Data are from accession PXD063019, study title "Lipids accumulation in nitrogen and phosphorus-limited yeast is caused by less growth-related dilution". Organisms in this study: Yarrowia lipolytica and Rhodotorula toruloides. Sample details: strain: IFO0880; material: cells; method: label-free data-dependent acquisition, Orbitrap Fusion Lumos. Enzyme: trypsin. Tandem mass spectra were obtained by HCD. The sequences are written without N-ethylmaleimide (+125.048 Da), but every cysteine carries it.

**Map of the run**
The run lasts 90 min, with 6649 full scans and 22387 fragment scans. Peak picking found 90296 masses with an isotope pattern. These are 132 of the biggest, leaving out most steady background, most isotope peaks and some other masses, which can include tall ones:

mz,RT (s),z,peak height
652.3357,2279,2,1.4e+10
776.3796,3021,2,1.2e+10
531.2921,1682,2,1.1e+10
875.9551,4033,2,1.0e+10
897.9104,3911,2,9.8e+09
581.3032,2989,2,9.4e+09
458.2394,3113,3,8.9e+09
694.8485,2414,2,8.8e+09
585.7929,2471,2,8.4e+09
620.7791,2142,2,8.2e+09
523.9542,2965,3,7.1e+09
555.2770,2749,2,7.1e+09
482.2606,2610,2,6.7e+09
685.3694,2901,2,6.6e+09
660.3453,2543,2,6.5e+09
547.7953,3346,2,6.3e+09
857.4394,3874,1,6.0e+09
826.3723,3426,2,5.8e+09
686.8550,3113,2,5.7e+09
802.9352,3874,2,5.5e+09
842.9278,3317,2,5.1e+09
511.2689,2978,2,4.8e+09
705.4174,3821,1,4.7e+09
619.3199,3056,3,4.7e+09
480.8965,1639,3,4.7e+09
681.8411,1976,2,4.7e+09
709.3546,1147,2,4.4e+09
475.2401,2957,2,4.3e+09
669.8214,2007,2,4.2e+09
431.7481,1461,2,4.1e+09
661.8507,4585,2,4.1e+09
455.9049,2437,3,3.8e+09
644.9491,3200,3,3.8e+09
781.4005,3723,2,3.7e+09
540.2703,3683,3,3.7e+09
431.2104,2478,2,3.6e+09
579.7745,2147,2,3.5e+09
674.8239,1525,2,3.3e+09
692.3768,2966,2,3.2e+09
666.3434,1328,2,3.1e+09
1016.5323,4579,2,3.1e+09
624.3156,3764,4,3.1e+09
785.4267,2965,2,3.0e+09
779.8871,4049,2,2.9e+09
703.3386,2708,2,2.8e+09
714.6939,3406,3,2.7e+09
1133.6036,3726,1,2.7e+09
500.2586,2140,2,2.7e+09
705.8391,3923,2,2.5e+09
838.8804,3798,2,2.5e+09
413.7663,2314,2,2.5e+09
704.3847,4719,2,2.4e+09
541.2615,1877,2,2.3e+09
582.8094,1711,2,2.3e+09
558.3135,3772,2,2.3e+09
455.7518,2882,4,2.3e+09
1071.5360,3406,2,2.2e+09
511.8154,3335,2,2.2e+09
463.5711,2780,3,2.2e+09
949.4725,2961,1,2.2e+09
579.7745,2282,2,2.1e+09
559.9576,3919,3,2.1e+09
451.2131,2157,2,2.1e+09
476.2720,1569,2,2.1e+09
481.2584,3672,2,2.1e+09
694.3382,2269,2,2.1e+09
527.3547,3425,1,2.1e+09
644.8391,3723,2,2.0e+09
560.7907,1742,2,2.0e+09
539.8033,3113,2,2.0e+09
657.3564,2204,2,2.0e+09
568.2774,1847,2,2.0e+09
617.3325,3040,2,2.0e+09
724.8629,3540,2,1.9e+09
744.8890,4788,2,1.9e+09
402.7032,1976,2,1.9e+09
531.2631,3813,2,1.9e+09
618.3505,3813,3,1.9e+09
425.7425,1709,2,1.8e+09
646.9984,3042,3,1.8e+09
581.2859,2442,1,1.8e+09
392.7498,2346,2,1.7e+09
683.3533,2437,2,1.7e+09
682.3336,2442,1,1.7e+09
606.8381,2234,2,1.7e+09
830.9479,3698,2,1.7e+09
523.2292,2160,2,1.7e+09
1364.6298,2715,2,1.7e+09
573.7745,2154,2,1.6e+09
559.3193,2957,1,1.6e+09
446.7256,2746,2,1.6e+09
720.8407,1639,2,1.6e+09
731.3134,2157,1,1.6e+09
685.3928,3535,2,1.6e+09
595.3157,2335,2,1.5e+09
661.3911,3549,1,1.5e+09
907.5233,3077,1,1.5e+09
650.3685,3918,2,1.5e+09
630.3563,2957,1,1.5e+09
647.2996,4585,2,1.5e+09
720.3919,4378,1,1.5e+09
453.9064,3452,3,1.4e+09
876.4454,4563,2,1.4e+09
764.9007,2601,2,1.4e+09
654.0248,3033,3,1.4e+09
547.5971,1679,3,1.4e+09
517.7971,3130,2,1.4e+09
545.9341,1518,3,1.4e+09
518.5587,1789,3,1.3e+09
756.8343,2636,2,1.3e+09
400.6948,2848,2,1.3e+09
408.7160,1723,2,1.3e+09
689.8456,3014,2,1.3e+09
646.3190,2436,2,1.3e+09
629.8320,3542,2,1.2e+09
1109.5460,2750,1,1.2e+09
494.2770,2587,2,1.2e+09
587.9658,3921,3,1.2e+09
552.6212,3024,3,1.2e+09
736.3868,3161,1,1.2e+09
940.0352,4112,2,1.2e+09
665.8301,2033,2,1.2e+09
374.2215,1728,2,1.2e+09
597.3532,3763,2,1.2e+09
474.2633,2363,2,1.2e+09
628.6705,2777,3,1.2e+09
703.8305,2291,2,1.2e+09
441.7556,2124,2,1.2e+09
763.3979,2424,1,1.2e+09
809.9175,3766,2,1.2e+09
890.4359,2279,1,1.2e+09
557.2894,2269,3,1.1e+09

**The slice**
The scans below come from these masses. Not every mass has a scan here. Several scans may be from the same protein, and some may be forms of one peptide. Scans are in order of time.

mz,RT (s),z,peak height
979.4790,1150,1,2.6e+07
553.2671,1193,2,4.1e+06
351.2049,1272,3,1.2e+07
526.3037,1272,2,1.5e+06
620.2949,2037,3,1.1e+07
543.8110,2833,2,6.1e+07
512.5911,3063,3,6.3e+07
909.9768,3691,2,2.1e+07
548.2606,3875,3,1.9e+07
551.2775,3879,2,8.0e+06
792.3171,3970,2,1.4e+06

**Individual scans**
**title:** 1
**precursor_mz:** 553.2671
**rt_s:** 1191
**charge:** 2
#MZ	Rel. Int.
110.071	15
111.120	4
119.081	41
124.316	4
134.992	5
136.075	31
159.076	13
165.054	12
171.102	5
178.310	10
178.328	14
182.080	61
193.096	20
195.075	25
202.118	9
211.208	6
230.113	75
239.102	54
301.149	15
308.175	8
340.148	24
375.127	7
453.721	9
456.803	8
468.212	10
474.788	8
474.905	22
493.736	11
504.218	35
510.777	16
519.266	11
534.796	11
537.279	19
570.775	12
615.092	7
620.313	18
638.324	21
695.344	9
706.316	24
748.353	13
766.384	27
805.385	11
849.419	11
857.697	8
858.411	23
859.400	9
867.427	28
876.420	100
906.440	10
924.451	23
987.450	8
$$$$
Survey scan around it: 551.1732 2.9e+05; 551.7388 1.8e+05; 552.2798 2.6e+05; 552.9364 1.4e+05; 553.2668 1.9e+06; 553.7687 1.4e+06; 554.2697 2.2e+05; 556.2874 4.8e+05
Potential peptides:
* TQAVHTQTGY (confidence 0.99)
Annotated peaks: 110.071 [imm H]; 136.075 [imm Y]; 159.076 [internal TG]; 182.080 [y1]; 202.118 [a2]; 230.113 [b2]; 239.102 [y2]; 301.149 [b3]; 340.148 [y3]; 453.721 [b9-H2O(2+)]; 468.212 [y4]; 493.736 [y9-H2O(2+)]; 519.266 [b5-H2O]; 537.279 [b5]; 620.313 [b6-H2O]; 638.324 [b6]; 706.316 [y6]; 766.384 [b7]; 805.385 [y7]; 849.419 [b8-H2O]; 858.411 [y8-H2O]; 859.400 [y8-NH3]; 867.427 [b8]; 876.420 [y8]; 906.440 [b9-H2O]; 924.451 [b9]; 987.450 [y9-NH3]

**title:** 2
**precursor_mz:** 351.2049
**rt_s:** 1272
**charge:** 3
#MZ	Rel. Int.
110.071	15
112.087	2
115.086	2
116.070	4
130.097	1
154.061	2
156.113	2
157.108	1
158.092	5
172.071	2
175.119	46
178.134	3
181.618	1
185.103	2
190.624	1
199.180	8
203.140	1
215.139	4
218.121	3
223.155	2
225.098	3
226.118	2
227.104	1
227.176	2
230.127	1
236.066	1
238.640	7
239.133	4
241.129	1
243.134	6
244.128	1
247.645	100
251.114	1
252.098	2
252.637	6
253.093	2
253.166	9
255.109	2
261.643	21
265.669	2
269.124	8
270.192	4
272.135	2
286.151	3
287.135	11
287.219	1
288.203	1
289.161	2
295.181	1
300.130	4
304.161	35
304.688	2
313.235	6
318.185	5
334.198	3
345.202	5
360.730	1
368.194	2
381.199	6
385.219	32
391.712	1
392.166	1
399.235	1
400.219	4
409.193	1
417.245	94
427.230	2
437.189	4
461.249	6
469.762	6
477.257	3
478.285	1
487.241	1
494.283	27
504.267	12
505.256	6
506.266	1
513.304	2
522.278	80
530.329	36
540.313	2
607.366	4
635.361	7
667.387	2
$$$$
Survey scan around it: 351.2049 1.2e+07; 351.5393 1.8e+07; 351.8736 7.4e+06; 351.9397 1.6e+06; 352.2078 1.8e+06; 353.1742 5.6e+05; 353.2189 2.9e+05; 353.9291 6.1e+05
Potential peptides:
* IRDHLIER (confidence 0.99)
Annotated peaks: 110.071 [imm H]; 112.087 [imm R-NH3]; 157.108 [y1-H2O]; 158.092 [y1-NH3]; 175.119 [y1]; 199.180 [internal LI-CO]; 215.139 [internal IE-CO]; 225.098 [internal DH-CO]; 227.176 [internal LI]; 243.134 [internal IE]; 252.637 [b4-H2O(2+)]; 253.093 [internal DH]; 253.166 [b2-NH3]; 261.643 [b4(2+)]; 265.669 [y4(2+)]; 270.192 [b2]; 272.135 [internal RD]; 286.151 [y2-H2O]; 287.135 [y2-NH3]; 304.161 [y2]; 318.185 [b5(2+)]; 334.198 [y5(2+)]; 345.202 [prec-H2O(3+)]; 368.194 [b3-NH3]; 385.219 [b3]; 391.712 [y6(2+)]; 399.235 [y3-H2O]; 400.219 [y3-NH3]; 409.193 [internal RDH]; 417.245 [y3]; 461.249 [y7-NH3(2+)]; 469.762 [y7(2+)]; 494.283 [a4]; 504.267 [b4-H2O]; 505.256 [b4-NH3]; 513.304 [y4-NH3]; 522.278 [b4]; 530.329 [y4]; 607.366 [a5]; 635.361 [b5]; 667.387 [y5]

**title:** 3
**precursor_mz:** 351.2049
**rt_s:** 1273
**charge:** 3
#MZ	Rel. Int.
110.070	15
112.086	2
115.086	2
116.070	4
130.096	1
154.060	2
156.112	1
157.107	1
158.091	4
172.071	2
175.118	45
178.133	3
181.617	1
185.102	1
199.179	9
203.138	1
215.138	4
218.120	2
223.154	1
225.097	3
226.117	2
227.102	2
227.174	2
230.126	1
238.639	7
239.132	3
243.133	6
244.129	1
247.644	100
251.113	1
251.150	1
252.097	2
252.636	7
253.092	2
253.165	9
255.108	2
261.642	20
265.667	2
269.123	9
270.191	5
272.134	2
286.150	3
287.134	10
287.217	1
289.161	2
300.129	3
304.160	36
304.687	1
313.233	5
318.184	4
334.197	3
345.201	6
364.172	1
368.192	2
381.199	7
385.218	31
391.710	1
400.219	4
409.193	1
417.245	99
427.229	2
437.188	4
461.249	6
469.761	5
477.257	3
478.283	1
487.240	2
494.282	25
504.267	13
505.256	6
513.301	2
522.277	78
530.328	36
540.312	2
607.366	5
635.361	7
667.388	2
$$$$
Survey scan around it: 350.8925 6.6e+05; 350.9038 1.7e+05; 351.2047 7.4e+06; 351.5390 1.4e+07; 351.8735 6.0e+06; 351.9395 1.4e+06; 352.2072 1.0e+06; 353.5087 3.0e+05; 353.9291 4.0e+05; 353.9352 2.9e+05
Same precursor as scan 2 and at about the same time. Shared peaks include scan 2's y2, y3, y4, y4(2+), y5, y5(2+), y6(2+) and y7(2+).
Potential peptides:
* IRDHLIER (confidence 0.99)
Annotated peaks: 110.070 [imm H]; 112.086 [imm R-NH3]; 157.107 [y1-H2O]; 158.091 [y1-NH3]; 175.118 [y1]; 199.179 [internal LI-CO]; 215.138 [internal IE-CO]; 223.154 [internal HL-CO]; 225.097 [internal DH-CO]; 227.174 [internal LI]; 243.133 [internal IE]; 251.150 [internal HL]; 252.636 [b4-H2O(2+)]; 253.092 [internal DH]; 253.165 [b2-NH3]; 261.642 [b4(2+)]; 265.667 [y4(2+)]; 270.191 [b2]; 272.134 [internal RD]; 286.150 [y2-H2O]; 287.134 [y2-NH3]; 304.160 [y2]; 318.184 [b5(2+)]; 334.197 [y5(2+)]; 345.201 [prec-H2O(3+)]; 368.192 [b3-NH3]; 385.218 [b3]; 391.710 [y6(2+)]; 400.219 [y3-NH3]; 409.193 [internal RDH]; 417.245 [y3]; 461.249 [y7-NH3(2+)]; 469.761 [y7(2+)]; 494.282 [a4]; 504.267 [b4-H2O]; 513.301 [y4-NH3]; 522.277 [b4]; 530.328 [y4]; 607.366 [a5]; 635.361 [b5]; 667.388 [y5]

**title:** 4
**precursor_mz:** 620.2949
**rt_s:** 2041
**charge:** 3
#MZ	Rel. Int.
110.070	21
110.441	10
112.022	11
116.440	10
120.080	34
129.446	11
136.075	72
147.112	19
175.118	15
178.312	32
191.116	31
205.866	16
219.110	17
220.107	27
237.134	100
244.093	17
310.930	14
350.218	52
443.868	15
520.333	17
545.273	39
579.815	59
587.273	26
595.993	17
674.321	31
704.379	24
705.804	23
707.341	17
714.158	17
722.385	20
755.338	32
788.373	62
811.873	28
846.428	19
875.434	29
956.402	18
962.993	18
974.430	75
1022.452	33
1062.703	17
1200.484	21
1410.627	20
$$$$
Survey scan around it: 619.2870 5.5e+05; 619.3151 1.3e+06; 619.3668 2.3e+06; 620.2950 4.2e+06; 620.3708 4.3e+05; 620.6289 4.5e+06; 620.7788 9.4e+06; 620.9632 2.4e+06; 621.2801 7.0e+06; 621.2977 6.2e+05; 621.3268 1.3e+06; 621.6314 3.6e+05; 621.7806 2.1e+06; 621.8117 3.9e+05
Potential peptides:
* VHIVADSYGENGGHFEK (confidence 0.99)
Annotated peaks: 110.070 [imm H]; 120.080 [imm F]; 136.075 [imm Y]; 147.112 [y1]; 237.134 [b2]; 244.093 [internal EN]; 350.218 [b3]; 520.333 [b5]; 587.273 [y16(3+)]; 674.321 [y6]; 704.379 [b7-H2O]; 705.804 [y13(2+)]; 722.385 [b7]; 755.338 [y14(2+)]; 788.373 [y7]; 811.873 [y15(2+)]; 974.430 [y9]

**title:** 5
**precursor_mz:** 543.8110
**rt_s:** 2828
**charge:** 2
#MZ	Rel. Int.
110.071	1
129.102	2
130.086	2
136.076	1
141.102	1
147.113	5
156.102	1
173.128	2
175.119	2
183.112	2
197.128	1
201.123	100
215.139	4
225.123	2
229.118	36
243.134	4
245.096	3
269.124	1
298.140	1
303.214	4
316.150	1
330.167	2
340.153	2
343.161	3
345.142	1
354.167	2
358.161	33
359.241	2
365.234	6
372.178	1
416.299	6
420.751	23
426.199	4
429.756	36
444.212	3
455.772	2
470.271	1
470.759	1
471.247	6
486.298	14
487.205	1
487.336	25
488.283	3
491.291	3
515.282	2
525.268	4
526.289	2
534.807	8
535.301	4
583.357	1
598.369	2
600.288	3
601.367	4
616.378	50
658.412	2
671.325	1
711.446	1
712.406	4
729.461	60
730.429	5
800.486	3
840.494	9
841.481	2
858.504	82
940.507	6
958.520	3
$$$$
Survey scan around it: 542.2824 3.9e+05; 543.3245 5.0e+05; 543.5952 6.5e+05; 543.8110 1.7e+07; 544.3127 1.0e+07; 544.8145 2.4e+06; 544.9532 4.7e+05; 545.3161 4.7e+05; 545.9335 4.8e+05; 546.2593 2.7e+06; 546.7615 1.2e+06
Potential peptides:
* DIELEALRK (confidence 0.99)
Annotated peaks: 129.102 [y1-H2O]; 130.086 [y1-NH3]; 147.113 [y1]; 201.123 [a2]; 215.139 [internal IE-CO]; 225.123 [internal IE-H2O]; 229.118 [b2]; 243.134 [internal IE]; 303.214 [y2]; 330.167 [a3]; 340.153 [b3-H2O]; 354.167 [internal ELE-H2O]; 358.161 [b3]; 365.234 [y6(2+)]; 372.178 [internal ELE]; 416.299 [y3]; 420.751 [y7-H2O(2+)]; 429.756 [y7(2+)]; 470.271 [internal EALR]; 470.759 [b8(2+)]; 471.247 [b4]; 486.298 [y8(2+)]; 487.336 [y4]; 534.807 [prec-H2O(2+)]; 535.301 [prec-NH3(2+)]; 598.369 [y5-H2O]; 600.288 [b5]; 616.378 [y5]; 671.325 [b6]; 711.446 [y6-H2O]; 729.461 [y6]; 840.494 [y7-H2O]; 841.481 [y7-NH3]; 858.504 [y7]; 940.507 [b8]

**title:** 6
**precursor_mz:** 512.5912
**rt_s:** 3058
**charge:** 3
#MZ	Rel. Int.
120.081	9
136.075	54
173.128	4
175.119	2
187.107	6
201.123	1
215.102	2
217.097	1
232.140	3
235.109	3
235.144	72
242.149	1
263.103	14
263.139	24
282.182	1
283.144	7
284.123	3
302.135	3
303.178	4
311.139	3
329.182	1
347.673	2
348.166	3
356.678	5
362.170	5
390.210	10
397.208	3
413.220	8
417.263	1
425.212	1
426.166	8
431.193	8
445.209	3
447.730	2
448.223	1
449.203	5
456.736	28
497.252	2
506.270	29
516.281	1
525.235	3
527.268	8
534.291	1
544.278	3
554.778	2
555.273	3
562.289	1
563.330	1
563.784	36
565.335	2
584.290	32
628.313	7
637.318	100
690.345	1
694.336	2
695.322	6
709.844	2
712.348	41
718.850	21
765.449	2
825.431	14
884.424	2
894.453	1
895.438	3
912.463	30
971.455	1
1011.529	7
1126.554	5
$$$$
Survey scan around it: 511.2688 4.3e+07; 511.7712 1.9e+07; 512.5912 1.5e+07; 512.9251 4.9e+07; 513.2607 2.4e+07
Potential peptides:
* VYFDVSIQGHSAGR (confidence 0.99)
Annotated peaks: 120.081 [imm F]; 136.075 [imm Y]; 173.128 [internal SI-CO]; 175.119 [y1]; 187.107 [internal VS]; 201.123 [internal SI]; 215.102 [internal DV]; 232.140 [y2]; 235.109 [internal FD-CO]; 235.144 [a2]; 242.149 [internal IQ]; 263.103 [internal FD]; 263.139 [b2]; 283.144 [internal YF-CO]; 284.123 [internal DVS-H2O]; 302.135 [internal DVS]; 303.178 [y3]; 311.139 [internal YF]; 329.182 [internal SIQ]; 347.673 [y7-H2O(2+)]; 348.166 [y7-NH3(2+)]; 356.678 [y7(2+)]; 362.170 [internal FDV]; 390.210 [y4]; 413.220 [y8(2+)]; 425.212 [y12(3+)]; 426.166 [internal YFD]; 447.730 [y9-H2O(2+)]; 448.223 [y9-NH3(2+)]; 449.203 [internal FDVS]; 456.736 [y9(2+)]; 506.270 [y10(2+)]; 525.235 [b4]; 527.268 [y5]; 554.778 [y11-H2O(2+)]; 555.273 [y11-NH3(2+)]; 563.784 [y11(2+)]; 584.290 [y6]; 628.313 [y12-H2O(2+)]; 637.318 [y12(2+)]; 694.336 [y7-H2O]; 695.322 [y7-NH3]; 709.844 [y13-H2O(2+)]; 712.348 [y7]; 718.850 [y13(2+)]; 825.431 [y8]; 894.453 [y9-H2O]; 895.438 [y9-NH3]; 912.463 [y9]; 1011.529 [y10]; 1126.554 [y11]

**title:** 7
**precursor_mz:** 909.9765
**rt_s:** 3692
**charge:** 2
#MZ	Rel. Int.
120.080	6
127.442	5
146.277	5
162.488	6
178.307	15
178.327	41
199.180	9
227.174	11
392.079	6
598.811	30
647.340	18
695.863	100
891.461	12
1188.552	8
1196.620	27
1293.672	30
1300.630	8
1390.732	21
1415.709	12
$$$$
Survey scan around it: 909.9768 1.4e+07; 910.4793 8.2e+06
Potential peptides:
* LLSDPPPPLGEEEQGLK (confidence 0.90)
Annotated peaks: 199.180 [a2]; 227.174 [b2]; 598.811 [y11(2+)]; 647.340 [y12(2+)]; 695.863 [y13(2+)]; 1196.620 [y11]; 1293.672 [y12]; 1390.732 [y13]

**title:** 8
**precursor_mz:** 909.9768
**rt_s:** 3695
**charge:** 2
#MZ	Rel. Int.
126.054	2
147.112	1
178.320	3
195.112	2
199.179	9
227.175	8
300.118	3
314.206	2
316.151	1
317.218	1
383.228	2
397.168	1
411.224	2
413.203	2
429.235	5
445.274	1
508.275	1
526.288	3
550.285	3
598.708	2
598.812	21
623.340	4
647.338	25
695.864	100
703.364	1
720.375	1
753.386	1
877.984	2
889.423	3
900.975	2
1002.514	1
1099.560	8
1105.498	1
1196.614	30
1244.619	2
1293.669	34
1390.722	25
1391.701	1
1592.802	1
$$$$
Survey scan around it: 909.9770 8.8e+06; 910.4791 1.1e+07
The same precursor as scan 7 and at about the same time. Shared peaks include that scan's b2, y11, y11(2+), y12, y12(2+), y13 and y13(2+).
Potential peptides:
* LLSDPPPPLGEEEQGLK (confidence 0.99)
Annotated peaks: 147.112 [y1]; 195.112 [internal PP]; 199.179 [a2]; 227.175 [b2]; 300.118 [internal SDP]; 314.206 [b3]; 316.151 [internal LSD]; 317.218 [y3]; 411.224 [b4-H2O]; 413.203 [internal LSDP]; 429.235 [b4]; 445.274 [y4]; 508.275 [b5-H2O]; 526.288 [b5]; 550.285 [y10(2+)]; 598.812 [y11(2+)]; 623.340 [b6]; 647.338 [y12(2+)]; 695.864 [y13(2+)]; 703.364 [y6]; 889.423 [y8]; 900.975 [prec-H2O(2+)]; 1002.514 [y9]; 1099.560 [y10]; 1196.614 [y11]; 1293.669 [y12]; 1390.722 [y13]

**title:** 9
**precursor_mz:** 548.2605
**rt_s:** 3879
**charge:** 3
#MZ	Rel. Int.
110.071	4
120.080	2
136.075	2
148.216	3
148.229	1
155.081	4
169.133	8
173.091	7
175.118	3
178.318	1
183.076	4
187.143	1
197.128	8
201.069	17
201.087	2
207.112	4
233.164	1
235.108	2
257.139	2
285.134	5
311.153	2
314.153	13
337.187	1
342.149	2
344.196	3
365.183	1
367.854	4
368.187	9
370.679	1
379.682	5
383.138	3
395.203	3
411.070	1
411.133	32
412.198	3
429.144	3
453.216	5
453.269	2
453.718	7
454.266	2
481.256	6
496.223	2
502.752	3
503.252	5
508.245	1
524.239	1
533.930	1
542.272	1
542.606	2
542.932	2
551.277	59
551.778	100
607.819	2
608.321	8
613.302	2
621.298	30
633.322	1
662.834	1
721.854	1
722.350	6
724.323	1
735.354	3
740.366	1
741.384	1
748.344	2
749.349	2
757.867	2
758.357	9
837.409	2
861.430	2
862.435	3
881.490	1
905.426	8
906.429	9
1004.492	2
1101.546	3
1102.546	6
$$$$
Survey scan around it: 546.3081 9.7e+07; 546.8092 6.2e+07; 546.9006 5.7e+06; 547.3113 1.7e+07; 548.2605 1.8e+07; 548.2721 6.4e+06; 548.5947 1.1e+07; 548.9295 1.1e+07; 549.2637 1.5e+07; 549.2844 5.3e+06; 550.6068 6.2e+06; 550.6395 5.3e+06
Potential peptides:
* EACIPVFHPEYGR (confidence 0.99)
Annotated peaks: 110.071 [imm H]; 120.080 [imm F]; 136.075 [imm Y]; 169.133 [internal PV-CO]; 173.091 [a2]; 175.118 [y1]; 183.076 [b2-H2O]; 197.128 [internal PV]; 201.087 [b2]; 257.139 [internal FH-CO]; 285.134 [internal FH]; 311.153 [y5(2+)]; 314.153 [internal CI-CO]; 342.149 [internal CI]; 344.196 [internal PVF]; 370.679 [y6-H2O(2+)]; 379.682 [y6(2+)]; 395.203 [y3]; 411.133 [b3-H2O]; 429.144 [b3]; 453.216 [y7(2+)]; 481.256 [internal PVFH]; 502.752 [y8(2+)]; 542.272 [y9-H2O(2+)]; 551.277 [y9(2+)]; 607.819 [y10(2+)]; 621.298 [y5]; 721.854 [y11(2+)]; 758.357 [y6]; 905.426 [y7]; 1004.492 [y8]; 1101.546 [y9]

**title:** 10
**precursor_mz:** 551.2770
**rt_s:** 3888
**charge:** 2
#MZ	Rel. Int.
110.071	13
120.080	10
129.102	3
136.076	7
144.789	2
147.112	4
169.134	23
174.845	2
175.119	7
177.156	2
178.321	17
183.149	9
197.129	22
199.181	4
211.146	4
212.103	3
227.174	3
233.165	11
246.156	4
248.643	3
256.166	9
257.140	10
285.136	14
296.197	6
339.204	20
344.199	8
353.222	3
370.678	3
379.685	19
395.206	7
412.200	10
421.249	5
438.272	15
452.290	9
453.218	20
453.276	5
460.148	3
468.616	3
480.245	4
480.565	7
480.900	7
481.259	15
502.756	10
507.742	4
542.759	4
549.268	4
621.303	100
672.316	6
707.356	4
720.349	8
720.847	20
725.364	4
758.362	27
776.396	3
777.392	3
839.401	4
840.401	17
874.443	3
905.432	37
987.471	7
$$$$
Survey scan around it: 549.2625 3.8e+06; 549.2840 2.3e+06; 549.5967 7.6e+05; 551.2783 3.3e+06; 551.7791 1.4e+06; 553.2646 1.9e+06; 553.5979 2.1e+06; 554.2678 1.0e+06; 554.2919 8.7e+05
Relative to scan 9, this peptide measures about 541.22 Da lighter. Recurring here: scan 9's y1, y3, y5, y6, y6(2+), y7, y7(2+) and y8(2+).
Potential peptides:
* PVFHPEYGR (confidence 0.99)
Annotated peaks: 110.071 [imm H]; 120.080 [imm F]; 136.076 [imm Y]; 169.134 [a2]; 175.119 [y1]; 197.129 [b2]; 257.140 [internal FH-CO]; 285.136 [internal FH]; 344.199 [b3]; 370.678 [y6-H2O(2+)]; 379.685 [y6(2+)]; 395.206 [y3]; 453.218 [y7(2+)]; 481.259 [b4]; 502.756 [y8(2+)]; 621.303 [y5]; 707.356 [b6]; 758.362 [y6]; 905.432 [y7]; 987.471 [y8-NH3]

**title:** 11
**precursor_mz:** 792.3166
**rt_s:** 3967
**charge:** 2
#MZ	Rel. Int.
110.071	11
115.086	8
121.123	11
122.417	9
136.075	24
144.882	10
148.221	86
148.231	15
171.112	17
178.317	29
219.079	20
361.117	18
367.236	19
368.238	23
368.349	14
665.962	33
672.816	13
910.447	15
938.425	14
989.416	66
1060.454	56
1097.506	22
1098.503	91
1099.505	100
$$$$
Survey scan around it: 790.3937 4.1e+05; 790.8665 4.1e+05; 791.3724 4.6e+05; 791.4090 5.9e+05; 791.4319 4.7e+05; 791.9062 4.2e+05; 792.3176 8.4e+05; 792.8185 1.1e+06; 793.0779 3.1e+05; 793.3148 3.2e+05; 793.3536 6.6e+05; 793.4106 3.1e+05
Potential peptides:
* DMNYAGSTCICR (confidence 0.85)
Annotated peaks: 136.075 [imm Y]; 219.079 [a2]; 361.117 [b3]; 989.416 [y7]; 1060.454 [y8]

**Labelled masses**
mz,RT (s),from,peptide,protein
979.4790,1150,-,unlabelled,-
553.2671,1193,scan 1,TQAVHTQTGY,Uncharacterized protein (A0A0K3CGD8)
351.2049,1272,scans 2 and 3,IRDHLIER,Glutamate--cysteine ligase (A0A0K3CD10)
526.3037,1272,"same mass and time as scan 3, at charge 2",IRDHLIER,Glutamate--cysteine ligase (A0A0K3CD10)
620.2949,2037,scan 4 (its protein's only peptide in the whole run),VHIVADSYGENGGHFEK,BY PROTMAP: gi|472585499|gb|EMS23053.1| HSP20-like chaperone domain protein [Rhodosporidium toruloides NP11] gi|647399387|emb|CDR44125.1| RHTO0S09e00144g1_1 [Rhodosporidium toruloides] (A0A0K3CMR5) (rests on one peptide)
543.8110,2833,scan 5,DIELEALRK,Uncharacterized protein (A0A0K3CGD8)
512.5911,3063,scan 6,VYFDVSIQGHSAGR,peptidylprolyl isomerase (A0A0K3C6W1)
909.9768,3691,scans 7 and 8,LLSDPPPPLGEEEQGLK,Uncharacterized protein (A0A0K3CGD8)
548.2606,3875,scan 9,EACIPVFHPEYGR,Glutamate--cysteine ligase (A0A0K3CD10)
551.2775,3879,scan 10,PVFHPEYGR,Glutamate--cysteine ligase (A0A0K3CD10)
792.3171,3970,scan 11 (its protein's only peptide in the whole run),DMNYAGSTCICR,"Cell cycle control protein, Cwf14 (A0A511KNJ8) (rests on one peptide)"

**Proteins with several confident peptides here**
- Scans 1, 5, 7 and 8: 3 peptides of Uncharacterized protein (FGENESH: predicted gene_6.373, A0A0K3CGD8). These scans cover residues 45-54, 334-342 and 386-402 of its 403 residues.
- Scans 2, 3, 9 and 10: 3 peptides of Glutamate--cysteine ligase (FGENESH: predicted gene_2.91, A0A0K3CD10). These scans cover residues 106-118 and 383-390 of its 784 residues.